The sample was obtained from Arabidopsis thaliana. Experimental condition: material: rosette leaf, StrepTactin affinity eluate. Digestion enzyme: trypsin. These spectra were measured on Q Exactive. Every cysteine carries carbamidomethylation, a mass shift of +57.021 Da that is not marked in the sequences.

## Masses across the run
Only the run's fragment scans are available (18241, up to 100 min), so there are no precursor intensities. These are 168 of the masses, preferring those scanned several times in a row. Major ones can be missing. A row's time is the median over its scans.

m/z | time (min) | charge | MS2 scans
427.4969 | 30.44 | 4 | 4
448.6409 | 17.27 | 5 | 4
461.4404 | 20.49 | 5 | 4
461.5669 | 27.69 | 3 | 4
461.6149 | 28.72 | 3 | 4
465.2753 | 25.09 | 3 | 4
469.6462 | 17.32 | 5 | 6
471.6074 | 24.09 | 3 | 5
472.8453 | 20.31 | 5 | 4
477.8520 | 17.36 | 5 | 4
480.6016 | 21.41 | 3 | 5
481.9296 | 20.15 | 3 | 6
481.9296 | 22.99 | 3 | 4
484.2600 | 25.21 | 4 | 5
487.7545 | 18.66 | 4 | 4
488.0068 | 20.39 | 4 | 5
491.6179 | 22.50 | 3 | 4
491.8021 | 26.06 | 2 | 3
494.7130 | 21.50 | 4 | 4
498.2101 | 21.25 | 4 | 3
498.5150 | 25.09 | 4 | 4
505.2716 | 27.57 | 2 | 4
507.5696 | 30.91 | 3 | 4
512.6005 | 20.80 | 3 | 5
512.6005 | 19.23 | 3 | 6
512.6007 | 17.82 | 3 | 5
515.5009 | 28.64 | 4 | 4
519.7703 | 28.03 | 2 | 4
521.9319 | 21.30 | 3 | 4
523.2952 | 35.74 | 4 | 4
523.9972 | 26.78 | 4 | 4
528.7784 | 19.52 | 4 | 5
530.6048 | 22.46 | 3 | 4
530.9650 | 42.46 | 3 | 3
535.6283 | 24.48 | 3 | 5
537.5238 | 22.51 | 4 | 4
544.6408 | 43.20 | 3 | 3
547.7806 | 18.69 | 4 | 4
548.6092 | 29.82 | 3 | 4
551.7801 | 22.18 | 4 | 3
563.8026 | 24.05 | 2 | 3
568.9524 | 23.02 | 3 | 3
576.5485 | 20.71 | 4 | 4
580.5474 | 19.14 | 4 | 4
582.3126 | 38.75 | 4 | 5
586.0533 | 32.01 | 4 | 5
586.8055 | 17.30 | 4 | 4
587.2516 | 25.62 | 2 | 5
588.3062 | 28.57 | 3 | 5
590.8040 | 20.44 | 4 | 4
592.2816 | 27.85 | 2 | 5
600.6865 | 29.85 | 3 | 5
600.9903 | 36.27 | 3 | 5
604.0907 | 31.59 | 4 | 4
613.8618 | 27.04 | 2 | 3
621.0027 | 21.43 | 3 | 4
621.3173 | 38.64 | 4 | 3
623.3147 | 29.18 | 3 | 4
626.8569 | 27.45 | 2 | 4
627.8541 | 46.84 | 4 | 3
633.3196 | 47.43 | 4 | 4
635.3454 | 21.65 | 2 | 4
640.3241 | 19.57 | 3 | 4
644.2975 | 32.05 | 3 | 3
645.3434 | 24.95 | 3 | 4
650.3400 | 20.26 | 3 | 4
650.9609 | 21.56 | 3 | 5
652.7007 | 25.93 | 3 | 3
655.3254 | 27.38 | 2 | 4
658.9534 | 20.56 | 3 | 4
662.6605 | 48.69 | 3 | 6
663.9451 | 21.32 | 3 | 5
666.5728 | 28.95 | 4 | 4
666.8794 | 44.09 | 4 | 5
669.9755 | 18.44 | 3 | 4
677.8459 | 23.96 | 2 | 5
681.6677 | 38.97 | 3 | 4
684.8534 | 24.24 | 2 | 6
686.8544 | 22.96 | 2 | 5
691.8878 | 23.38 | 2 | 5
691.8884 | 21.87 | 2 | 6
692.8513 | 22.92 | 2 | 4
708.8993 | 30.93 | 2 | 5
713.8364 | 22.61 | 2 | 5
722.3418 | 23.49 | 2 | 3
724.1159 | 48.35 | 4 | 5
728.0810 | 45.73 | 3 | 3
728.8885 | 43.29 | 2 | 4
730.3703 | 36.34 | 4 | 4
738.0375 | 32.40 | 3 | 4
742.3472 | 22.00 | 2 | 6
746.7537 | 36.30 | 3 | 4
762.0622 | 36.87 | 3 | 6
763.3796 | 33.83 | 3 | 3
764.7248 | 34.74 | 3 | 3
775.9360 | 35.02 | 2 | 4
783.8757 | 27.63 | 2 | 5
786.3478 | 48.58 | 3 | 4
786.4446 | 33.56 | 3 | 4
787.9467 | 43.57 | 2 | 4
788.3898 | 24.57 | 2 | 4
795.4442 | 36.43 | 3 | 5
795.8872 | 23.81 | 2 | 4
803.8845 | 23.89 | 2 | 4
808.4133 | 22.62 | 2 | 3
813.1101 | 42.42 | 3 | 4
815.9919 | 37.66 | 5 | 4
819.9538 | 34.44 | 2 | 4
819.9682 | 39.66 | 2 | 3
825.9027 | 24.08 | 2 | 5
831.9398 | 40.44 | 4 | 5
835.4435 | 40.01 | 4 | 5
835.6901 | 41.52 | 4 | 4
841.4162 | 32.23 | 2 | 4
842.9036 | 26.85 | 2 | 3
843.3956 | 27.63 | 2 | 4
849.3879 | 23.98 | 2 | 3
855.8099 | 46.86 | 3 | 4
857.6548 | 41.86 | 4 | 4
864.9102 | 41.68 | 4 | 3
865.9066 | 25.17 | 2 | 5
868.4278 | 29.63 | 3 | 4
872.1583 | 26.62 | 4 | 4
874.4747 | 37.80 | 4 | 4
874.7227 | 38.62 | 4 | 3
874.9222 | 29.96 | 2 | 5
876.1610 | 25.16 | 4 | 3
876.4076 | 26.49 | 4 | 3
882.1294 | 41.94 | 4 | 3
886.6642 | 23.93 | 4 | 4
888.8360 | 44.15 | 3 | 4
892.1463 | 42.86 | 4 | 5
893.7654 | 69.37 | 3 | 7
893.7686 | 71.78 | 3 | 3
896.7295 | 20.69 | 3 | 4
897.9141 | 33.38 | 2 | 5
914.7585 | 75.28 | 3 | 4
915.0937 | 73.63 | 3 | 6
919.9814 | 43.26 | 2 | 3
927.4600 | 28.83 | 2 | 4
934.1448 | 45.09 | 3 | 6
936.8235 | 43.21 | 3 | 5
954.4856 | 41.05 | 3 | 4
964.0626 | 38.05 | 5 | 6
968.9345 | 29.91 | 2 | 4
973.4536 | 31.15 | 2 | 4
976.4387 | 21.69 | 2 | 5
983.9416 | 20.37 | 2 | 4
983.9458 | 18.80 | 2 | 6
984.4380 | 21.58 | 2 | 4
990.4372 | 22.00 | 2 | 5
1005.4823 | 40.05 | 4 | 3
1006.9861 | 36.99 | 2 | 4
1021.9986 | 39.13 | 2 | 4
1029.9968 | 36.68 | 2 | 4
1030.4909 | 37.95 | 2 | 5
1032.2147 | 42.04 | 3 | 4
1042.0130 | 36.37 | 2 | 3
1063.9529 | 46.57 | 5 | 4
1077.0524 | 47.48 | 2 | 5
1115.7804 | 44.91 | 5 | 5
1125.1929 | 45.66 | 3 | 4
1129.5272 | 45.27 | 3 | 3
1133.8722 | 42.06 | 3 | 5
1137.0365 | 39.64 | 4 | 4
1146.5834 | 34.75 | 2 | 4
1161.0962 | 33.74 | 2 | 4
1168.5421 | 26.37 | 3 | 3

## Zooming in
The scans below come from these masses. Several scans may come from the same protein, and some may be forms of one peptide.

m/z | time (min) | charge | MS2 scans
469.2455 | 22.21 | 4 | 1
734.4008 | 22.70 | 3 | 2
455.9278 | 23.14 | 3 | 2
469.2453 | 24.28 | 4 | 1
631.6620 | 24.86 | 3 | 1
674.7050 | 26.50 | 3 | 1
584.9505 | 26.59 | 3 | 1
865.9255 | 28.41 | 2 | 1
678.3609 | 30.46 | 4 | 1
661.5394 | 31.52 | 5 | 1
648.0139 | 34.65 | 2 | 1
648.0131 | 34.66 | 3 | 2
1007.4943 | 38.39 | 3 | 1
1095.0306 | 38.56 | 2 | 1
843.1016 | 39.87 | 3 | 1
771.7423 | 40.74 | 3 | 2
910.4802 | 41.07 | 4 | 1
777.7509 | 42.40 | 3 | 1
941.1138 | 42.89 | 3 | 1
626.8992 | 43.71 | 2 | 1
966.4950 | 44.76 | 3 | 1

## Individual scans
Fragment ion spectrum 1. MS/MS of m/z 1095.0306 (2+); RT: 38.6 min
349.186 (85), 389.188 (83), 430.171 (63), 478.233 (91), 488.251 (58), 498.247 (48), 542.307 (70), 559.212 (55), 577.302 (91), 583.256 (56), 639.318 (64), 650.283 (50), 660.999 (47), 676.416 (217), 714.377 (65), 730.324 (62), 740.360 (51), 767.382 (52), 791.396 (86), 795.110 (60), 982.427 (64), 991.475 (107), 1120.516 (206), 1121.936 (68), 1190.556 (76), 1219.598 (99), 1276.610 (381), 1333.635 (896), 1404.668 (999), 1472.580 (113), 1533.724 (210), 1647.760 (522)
Candidate sequences:
* LLWENEAGGVEEADVVEMAK [0.99]
Ions assigned: 1404.67 = y14; 1333.64 = y13; 1647.76 = y16; 1276.61 = y12; 1533.72 = y15; 1120.52 = y10; 991.48 = y9; 1219.60 = y11; 577.30 = y5; 478.23 = y4; 791.40 = y7; 349.19 = y3; 542.31 = b4; 639.32 = b5-NH3; 430.17 = internal WEN; 559.21 = internal WENE; 767.38 = b6-H2O

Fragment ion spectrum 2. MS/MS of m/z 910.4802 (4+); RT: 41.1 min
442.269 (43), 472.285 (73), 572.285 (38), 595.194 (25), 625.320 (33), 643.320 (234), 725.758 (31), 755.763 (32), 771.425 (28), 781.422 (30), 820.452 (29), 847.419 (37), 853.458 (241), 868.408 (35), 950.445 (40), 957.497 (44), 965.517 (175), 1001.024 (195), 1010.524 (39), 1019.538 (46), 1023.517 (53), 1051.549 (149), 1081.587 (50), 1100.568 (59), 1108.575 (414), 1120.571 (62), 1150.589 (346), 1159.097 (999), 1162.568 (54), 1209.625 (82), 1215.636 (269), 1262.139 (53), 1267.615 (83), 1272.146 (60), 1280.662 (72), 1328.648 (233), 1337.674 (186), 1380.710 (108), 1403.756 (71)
Candidate sequences:
* THGYLAPIIDQLTNTALDSEVTNREERPFPLK [0.90]
Ions assigned: 1159.10 = y20^2; 1108.58 = y19^2; 1150.59 = y20-NH3^2; 1215.64 = y21^2; 853.46 = b8; 643.32 = b6; 1001.02 = y17^2; 965.52 = y16^2; 1051.55 = y18^2; 1209.63 = b11; 572.29 = b5

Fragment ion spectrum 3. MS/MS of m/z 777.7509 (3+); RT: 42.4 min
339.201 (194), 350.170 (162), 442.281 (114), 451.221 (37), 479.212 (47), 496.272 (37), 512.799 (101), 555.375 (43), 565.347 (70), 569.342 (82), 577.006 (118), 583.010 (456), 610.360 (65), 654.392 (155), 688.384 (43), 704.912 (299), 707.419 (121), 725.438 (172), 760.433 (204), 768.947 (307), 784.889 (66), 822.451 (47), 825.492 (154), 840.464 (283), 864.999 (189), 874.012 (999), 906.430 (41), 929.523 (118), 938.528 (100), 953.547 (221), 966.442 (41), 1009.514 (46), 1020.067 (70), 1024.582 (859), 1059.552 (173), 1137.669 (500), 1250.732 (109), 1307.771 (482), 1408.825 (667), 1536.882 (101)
Candidate sequences: unidentified

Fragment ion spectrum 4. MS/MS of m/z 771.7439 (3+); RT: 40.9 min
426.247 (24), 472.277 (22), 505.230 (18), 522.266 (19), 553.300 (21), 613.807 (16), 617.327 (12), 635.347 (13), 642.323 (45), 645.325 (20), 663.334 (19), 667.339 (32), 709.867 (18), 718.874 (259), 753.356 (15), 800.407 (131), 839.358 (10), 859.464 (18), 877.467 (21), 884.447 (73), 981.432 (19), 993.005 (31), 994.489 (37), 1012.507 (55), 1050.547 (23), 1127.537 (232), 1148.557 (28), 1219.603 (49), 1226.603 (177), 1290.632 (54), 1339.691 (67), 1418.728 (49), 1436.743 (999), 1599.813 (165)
Candidate sequences:
* TLLGESLYPLVDQIESEHAAK [0.90]
Ions assigned: 1436.74 = y13; 718.87 = y13^2; 1127.54 = y10; 1226.60 = y11; 1599.81 = y14; 800.41 = y14^2; 884.45 = y8; 1339.69 = y12; 1012.51 = y9; 1418.73 = y13-H2O; 642.32 = y6; 994.49 = y9-H2O; 426.25 = y4; 877.47 = b8; 553.30 = internal PLVDQ; 709.87 = y13-H2O^2; 859.46 = b8-H2O; 613.81 = y11^2; 753.36 = y7-H2O

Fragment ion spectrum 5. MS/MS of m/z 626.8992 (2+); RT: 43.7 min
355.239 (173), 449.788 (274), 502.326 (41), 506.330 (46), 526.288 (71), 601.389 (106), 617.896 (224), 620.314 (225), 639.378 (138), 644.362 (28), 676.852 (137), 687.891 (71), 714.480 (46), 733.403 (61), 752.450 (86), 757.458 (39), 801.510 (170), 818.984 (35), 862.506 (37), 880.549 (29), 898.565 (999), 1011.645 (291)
Candidate sequences:
* QLLPSIVELLK [0.99]
Ions assigned: 898.57 = y8; 1011.65 = y9; 449.79 = y8^2; 617.90 = precursor-H2O^2; 355.24 = b3; 801.51 = y7; 639.38 = internal PSIVEL; 601.39 = y5; 526.29 = internal PSIVE; 506.33 = y9^2; 714.48 = y6; 502.33 = y4; 862.51 = b8-H2O; 880.55 = y8-H2O

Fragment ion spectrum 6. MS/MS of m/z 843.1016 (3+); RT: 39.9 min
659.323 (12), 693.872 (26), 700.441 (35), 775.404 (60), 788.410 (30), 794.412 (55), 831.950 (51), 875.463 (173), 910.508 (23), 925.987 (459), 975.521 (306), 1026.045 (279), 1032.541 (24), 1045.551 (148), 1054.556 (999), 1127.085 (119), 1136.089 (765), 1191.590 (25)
Candidate sequences:
* AGQYGTVTSLYTEANRDLVEAIR [0.90]
Ions assigned: 1054.56 = y19^2; 1136.09 = y20^2; 925.99 = y16^2; 975.52 = y17^2; 1026.05 = y18^2; 875.46 = y15^2; 1045.55 = y19-H2O^2; 1127.09 = y20-H2O^2; 775.40 = y13^2; 831.95 = y14^2; 700.44 = y6; 693.87 = y12^2; 659.32 = b7-H2O

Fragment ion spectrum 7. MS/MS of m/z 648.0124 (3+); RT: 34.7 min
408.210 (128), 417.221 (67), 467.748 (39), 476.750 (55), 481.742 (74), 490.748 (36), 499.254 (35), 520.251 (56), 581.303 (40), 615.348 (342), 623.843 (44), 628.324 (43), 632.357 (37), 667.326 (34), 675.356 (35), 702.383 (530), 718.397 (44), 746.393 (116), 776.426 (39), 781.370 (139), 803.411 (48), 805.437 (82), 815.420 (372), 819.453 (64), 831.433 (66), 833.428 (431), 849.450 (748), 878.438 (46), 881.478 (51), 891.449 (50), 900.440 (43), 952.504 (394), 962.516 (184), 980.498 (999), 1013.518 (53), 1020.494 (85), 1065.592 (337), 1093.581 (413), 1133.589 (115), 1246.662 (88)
Candidate sequences: none found

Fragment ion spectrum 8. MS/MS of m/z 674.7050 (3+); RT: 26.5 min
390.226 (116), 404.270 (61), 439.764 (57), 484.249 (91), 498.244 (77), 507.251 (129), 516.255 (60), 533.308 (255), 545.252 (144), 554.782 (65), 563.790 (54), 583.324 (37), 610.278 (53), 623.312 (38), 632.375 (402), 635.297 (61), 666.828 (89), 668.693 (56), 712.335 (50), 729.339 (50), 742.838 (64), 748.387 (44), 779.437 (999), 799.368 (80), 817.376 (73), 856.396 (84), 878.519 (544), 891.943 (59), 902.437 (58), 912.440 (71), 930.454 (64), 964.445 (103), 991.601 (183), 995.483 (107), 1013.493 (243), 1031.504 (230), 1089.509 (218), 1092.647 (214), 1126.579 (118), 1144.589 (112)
Candidate sequences:
* ETQDKQSLTLVFVETKR [0.90]
Ions assigned: 779.44 = y6; 878.52 = y7; 632.38 = y5; 533.31 = y4; 1013.49 = b9-H2O; 1031.50 = b9; 1092.65 = y9; 991.60 = y8; 507.25 = b9-H2O^2; 1126.58 = b10-H2O; 390.23 = y6^2; 1144.59 = b10; 799.37 = b7-H2O; 817.38 = b7; 912.44 = b8-H2O; 930.45 = b8; 404.27 = y3; 516.26 = b9^2; 439.76 = y7^2; 668.69 = precursor-H2O^3; 563.79 = b10-H2O^2; 712.34 = b6-H2O

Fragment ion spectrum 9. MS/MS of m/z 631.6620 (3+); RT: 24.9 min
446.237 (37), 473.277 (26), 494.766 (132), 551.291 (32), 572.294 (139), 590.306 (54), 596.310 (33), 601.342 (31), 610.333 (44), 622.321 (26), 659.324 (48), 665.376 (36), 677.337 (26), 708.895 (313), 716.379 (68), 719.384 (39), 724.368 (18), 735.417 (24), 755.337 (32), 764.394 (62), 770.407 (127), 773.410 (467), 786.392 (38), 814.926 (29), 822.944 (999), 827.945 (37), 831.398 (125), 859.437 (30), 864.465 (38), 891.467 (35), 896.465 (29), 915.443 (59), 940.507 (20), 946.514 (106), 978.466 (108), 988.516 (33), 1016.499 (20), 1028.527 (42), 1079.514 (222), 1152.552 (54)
Candidate sequences:
* TM(ox)VESNLRPNLAVYNR [0.99]
Ions assigned: 822.94 = y14^2; 773.41 = y13^2; 708.90 = y12^2; 946.51 = y8; 764.39 = y13-H2O^2; 864.47 = y15-CH4SO^2; 665.38 = y11^2; 551.29 = y4; 896.47 = y15^2; 622.32 = y5; 735.42 = y6

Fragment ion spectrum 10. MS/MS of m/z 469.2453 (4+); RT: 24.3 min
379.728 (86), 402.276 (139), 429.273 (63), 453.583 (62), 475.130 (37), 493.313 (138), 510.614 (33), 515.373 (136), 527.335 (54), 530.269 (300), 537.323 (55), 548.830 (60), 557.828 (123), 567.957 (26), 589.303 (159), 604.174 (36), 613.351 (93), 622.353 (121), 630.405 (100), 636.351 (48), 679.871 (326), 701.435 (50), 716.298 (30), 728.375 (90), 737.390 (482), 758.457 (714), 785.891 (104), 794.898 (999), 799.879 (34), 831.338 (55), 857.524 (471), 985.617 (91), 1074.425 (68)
Candidate sequences:
* ATLDN(deam)DEEKVGADIVKR [0.98]
Ions assigned: 794.90 = y14^2; 758.46 = y7; 737.39 = y13^2; 857.52 = y8; 679.87 = y12^2; 530.27 = y14^3; 402.28 = y3; 493.31 = y9^2; 515.37 = y4; 557.83 = y10^2; 622.35 = y11^2; 785.89 = y14-H2O^2; 630.41 = y5; 613.35 = y11-H2O^2; 985.62 = y9; 728.38 = y13-H2O^2; 379.73 = y7^2; 453.58 = y12^3; 548.83 = y10-H2O^2; 701.44 = y6; 475.13 = internal DN(deam)DE; 567.96 = y15^3

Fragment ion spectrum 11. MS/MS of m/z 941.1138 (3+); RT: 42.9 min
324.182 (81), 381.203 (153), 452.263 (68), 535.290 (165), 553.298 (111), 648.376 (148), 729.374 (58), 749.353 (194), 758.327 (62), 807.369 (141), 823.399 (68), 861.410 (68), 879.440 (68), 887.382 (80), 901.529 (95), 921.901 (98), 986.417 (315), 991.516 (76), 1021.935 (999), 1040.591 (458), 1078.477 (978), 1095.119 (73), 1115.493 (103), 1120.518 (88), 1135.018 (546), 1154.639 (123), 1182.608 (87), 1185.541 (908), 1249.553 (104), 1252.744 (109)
Candidate sequences:
* (pyro)-QLVGATLLAEDDDRPELDEGEFYSR [0.90]
Ions assigned: 1021.94 = y17^2; 1078.48 = y18^2; 1185.54 = y20^2; 1135.02 = y19^2; 986.42 = y16^2; 749.35 = y12^2; 535.29 = b6-H2O; 648.38 = b7-H2O; 553.30 = b6; 1249.55 = y22^2; 1115.49 = y9; 921.90 = y15^2; 887.38 = y7

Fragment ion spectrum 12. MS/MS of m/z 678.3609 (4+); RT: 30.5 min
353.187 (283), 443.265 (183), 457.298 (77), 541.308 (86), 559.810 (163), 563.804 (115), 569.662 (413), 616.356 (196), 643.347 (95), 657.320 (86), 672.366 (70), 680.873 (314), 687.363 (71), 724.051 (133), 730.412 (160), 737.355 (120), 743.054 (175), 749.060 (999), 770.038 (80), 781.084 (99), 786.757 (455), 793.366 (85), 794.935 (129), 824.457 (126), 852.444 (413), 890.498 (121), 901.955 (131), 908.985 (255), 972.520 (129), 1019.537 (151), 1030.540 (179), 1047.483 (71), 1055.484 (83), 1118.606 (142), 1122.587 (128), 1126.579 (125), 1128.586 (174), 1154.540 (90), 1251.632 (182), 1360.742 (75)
Candidate sequences:
* (pyro)-QQLLGQDKIDEVELVEGRPHPAQK [0.99]
Ions assigned: 749.06 = y20^3; 786.76 = y21^3; 852.44 = y15^2; 680.87 = y12^2; 353.19 = b3; 908.99 = y16^2; 616.36 = y11^2; 443.27 = y4; 1251.63 = b11; 1030.54 = y18^2; 559.81 = y10^2; 730.41 = y13^2; 1019.54 = y9; 1118.61 = y10; 901.96 = b16-H2O^2; 794.94 = y14^2; 1122.59 = b10; 824.46 = y22^3; 890.50 = y8; 1360.74 = y12; 687.36 = y18^3; 672.37 = y12-NH3^2

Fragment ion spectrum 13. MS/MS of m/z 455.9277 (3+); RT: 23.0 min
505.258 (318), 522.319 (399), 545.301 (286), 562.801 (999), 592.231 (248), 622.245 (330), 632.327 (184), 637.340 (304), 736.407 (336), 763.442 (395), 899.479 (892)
Candidate sequences:
* IKPQYVDHIPR [0.99]
Ions assigned: 562.80 = y9^2; 899.48 = y7; 522.32 = y4; 736.41 = y6; 505.26 = y8-H2O^2; 637.34 = y5

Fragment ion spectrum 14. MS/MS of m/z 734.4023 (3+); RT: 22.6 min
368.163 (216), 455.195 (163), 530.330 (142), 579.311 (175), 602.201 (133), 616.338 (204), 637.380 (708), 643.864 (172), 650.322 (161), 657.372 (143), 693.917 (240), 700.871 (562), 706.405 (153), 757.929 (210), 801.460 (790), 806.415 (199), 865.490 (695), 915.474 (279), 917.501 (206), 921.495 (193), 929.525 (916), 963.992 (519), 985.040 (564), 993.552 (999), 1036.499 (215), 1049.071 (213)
Candidate sequences:
* SQQQQSQIPRPIQNPNIPK [0.90]
Ions assigned: 993.55 = y17^2; 929.53 = y16^2; 801.46 = y14^2; 637.38 = y11^2; 865.49 = y15^2; 985.04 = y17-NH3^2; 693.92 = y12^2; 1049.07 = y18-NH3^2; 455.20 = b4-NH3; 706.41 = internal PRPIQN

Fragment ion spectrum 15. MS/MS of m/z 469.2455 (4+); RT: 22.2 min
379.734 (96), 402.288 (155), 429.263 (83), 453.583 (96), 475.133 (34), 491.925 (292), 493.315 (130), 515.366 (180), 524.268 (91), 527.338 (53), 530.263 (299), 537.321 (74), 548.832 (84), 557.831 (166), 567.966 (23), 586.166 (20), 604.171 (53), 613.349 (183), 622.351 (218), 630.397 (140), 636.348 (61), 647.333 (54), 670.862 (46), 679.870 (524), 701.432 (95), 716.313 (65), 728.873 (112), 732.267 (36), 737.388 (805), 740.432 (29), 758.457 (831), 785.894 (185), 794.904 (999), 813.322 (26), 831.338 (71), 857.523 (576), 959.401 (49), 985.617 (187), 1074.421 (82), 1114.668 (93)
The same precursor as scan 10, but 2 min earlier. Shared peaks include that scan's y10^2, y11^2, y12^2, y12^3, y13^2, y14^2, y14^3 and y15^3.
Candidate sequences:
* ATLDN(deam)DEEKVGADIVKR [0.98]
Ions assigned: 794.90 = y14^2; 758.46 = y7; 737.39 = y13^2; 857.52 = y8; 679.87 = y12^2; 530.26 = y14^3; 491.93 = y13^3; 622.35 = y11^2; 985.62 = y9; 785.89 = y14-H2O^2; 613.35 = y11-H2O^2; 515.37 = y4; 557.83 = y10^2; 402.29 = y3; 630.40 = y5; 493.32 = y9^2; 728.87 = y13-NH3^2; 453.58 = y12^3; 379.73 = y7^2; 701.43 = y6; 1114.67 = y10; 548.83 = y10-H2O^2; 429.26 = y8^2; 670.86 = y12-H2O^2; 475.13 = internal DN(deam)DE; 740.43 = y7-H2O; 567.97 = y15^3

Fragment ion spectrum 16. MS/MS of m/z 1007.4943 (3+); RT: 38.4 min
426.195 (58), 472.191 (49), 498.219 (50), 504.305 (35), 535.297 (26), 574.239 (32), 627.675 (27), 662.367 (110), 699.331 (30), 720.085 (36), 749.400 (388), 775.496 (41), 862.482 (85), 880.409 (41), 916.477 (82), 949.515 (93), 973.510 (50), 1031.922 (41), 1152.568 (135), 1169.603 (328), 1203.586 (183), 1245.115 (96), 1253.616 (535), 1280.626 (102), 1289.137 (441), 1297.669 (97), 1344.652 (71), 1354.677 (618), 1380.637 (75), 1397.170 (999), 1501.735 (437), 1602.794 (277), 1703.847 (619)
Candidate sequences:
* NLSEATTDDELKTTFGQYGSISSAVVMR [0.99]
Ions assigned: 1397.17 = y26^2; 1703.85 = y16; 1354.68 = y13; 1253.62 = y23^2; 1289.14 = y24^2; 1501.74 = y14; 749.40 = y7; 1169.60 = y11; 1602.79 = y15; 1152.57 = y21^2; 662.37 = y6; 1280.63 = y12-NH3; 1297.67 = y12; 1245.12 = y23-NH3^2; 949.52 = y9; 862.48 = y8; 916.48 = y17^2; 1344.65 = y25-H2O^2; 426.20 = b4-H2O; 498.22 = b5-NH3; 504.31 = y4; 699.33 = b7-H2O

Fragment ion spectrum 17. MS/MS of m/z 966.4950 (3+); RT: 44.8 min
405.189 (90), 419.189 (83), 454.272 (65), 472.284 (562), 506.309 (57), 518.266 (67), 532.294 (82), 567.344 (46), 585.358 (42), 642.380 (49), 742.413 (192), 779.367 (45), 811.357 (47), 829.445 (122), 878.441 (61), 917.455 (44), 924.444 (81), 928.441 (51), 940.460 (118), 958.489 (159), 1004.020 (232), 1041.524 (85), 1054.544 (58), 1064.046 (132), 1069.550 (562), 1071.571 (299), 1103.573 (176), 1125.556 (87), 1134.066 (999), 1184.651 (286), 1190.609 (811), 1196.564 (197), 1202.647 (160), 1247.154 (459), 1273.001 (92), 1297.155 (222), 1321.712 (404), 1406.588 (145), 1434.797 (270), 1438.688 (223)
Candidate sequences:
* VTGM(ox)LLEMDQTEVLHLLESPEALNAK [0.90]
Ions assigned: 1134.07 = y20^2; 1190.61 = y21^2; 1069.55 = y19^2; 1247.15 = y22^2; 1321.71 = y12; 1071.57 = y10; 1184.65 = y11; 1434.80 = y13; 1004.02 = y18^2; 742.41 = y7; 958.49 = y9; 829.45 = y8; 1125.56 = y20-NH3^2; 518.27 = b5; 1054.54 = y10-NH3

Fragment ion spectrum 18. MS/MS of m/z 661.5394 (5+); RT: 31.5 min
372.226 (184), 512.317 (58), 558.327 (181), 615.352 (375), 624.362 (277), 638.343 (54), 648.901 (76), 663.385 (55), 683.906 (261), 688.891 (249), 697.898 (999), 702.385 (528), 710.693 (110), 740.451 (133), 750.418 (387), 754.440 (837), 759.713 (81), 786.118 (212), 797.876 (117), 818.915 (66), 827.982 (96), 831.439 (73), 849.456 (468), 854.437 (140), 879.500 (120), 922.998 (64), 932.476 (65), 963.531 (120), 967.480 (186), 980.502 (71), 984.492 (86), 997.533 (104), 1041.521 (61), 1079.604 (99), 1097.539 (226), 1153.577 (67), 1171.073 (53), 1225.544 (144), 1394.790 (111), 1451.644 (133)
Candidate sequences:
* M(ox)LAGLLKPDDTEGPDREIPEFNVSYKPQK [0.90]
Ions assigned: 750.42 = y6; 615.35 = b6; 1097.54 = b20^2; 372.23 = y3; 854.44 = b16-H2O^2; 963.53 = y8; 984.49 = b18^2; 1153.58 = b11-H2O; 663.39 = y5; 1171.07 = b21^2

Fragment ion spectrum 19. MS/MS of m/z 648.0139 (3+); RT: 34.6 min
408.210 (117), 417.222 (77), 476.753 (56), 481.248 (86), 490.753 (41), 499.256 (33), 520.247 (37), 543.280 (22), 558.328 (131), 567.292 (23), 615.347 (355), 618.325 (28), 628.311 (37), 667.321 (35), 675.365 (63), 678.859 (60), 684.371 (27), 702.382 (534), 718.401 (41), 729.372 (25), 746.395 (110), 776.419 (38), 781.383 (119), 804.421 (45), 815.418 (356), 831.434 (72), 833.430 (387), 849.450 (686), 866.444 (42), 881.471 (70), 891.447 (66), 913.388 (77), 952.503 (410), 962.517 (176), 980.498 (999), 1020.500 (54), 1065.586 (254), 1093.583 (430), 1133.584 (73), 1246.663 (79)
Candidate sequences:
* M(ox)LKVSSNGFLFEERLR [0.80]
* other [0.20]
Ions assigned: 980.50 = b9; 1093.58 = b10; 952.50 = a9; 833.43 = b8; 815.42 = b8-H2O; 1065.59 = a10; 408.21 = b8-H2O^2; 417.22 = b8^2; 675.37 = y11-H2O^2; 490.75 = b9^2; 776.42 = b7; 684.37 = y11^2

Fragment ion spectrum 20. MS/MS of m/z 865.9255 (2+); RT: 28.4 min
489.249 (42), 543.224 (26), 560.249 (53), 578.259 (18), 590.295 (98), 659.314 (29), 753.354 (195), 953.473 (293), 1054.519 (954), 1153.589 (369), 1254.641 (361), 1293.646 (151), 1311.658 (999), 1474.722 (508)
Candidate sequences:
* AGQYGTVTSLYTEANR [0.99]
Ions assigned: 1311.66 = y12; 1054.52 = y9; 1474.72 = y13; 1153.59 = y10; 1254.64 = y11; 953.47 = y8; 753.35 = y6; 1293.65 = y12-H2O; 590.30 = y5; 560.25 = b6-H2O; 489.25 = y4; 659.31 = b7-H2O; 578.26 = b6

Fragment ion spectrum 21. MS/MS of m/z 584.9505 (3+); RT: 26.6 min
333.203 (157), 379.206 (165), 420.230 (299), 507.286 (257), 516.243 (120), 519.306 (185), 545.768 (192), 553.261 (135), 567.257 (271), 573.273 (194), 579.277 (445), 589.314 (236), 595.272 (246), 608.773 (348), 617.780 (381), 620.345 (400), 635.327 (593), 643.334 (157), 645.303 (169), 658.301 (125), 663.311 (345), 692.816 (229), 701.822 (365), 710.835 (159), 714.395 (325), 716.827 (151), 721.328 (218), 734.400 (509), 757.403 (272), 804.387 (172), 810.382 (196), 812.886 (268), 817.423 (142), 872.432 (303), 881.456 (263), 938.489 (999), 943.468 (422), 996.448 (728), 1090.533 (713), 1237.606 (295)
Candidate sequences:
* KGNDTFFADHTVSWK [0.99]
Ions assigned: 996.45 = b9; 1090.53 = y9; 579.28 = precursor-NH3^3; 943.47 = y8; 620.35 = y5; 617.78 = b11^2; 701.82 = b13-H2O^2; 608.77 = b11-H2O^2; 663.31 = b6; 872.43 = y7; 420.23 = y3; 1237.61 = y10; 757.40 = y6; 567.26 = b10^2; 810.38 = b7; 545.77 = y9^2; 645.30 = b6-H2O; 379.21 = y6^2; 710.84 = b13^2; 516.24 = b5

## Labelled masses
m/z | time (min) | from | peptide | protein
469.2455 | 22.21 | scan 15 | ATLDN(deam)DEEKVGADIVKR | CPN60B1
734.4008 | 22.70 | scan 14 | SQQQQSQIPRPIQNPNIPK | EMB1796
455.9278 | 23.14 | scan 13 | IKPQYVDHIPR | ABCE2
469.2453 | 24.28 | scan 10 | ATLDN(deam)DEEKVGADIVKR | CPN60B1
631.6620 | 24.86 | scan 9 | TM(ox)VESNLRPNLAVYNR | EMB1796
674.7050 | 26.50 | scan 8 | ETQDKQSLTLVFVETKR | RH11
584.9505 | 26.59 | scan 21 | KGNDTFFADHTVSWK | RH22
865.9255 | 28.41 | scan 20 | AGQYGTVTSLYTEANR | RH22
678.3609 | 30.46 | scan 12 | (pyro)-QQLLGQDKIDEVELVEGRPHPAQK | 16S rRNA processing protein RimM family (A0A5S9YCN4)
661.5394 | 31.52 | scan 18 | M(ox)LAGLLKPDDTEGPDREIPEFNVSYKPQK | ABCE2
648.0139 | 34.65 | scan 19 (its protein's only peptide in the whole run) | M(ox)LKVSSNGFLFEERLR (uncertain) | hypothetical protein (A0A7G2DRB8), if the peptide is right (rests on one peptide)
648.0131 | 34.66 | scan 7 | no label | -
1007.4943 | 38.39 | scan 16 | NLSEATTDDELKTTFGQYGSISSAVVMR | PAB4
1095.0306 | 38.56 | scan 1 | LLWENEAGGVEEADVVEMAK | EMB1796
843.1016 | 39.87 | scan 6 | AGQYGTVTSLYTEANRDLVEAIR | RH22
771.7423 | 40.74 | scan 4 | TLLGESLYPLVDQIESEHAAK | PAB4
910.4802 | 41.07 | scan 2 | THGYLAPIIDQLTNTALDSEVTNREERPFPLK | RH22
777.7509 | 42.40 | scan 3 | no label | -
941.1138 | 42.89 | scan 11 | (pyro)-QLVGATLLAEDDDRPELDEGEFYSR | 16S rRNA processing protein RimM family (A0A5S9YCN4)
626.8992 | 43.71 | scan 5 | QLLPSIVELLK | hypothetical protein (A0A7G2EF98)
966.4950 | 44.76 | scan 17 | VTGM(ox)LLEMDQTEVLHLLESPEALNAK | PAB4

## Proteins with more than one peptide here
- Scans 1, 9 and 14: 3 peptides of Pentatricopeptide repeat-containing protein At3g49240, mitochondrial (EMB1796, Q9M3A8). These scans cover residues 65-83, 445-460 and 595-614 of its 629 residues.
- Scans 2, 6, 20 and 21: 4 peptides of DEAD-box ATP-dependent RNA helicase 22 (RH22, Q944S1). These scans cover residues 69-83, 131-162 and 517-539 of its 581 residues.
- Scans 4, 16 and 17: 3 peptides of Polyadenylate-binding protein 4 (PAB4, O22173). These scans cover residues 231-258 and 576-622 of its 662 residues.
- Scans 11 and 12: 2 peptides of 16S rRNA processing protein RimM family (C24_LOCUS24707, A0A5S9YCN4). These scans cover residues 119-142 and 159-183 of its 695 residues.
- Scans 13 and 18: 2 peptides of ABC transporter E family member 2 (ABCE2, Q8LPJ4). These scans cover residues 168-178 and 393-421 of its 605 residues.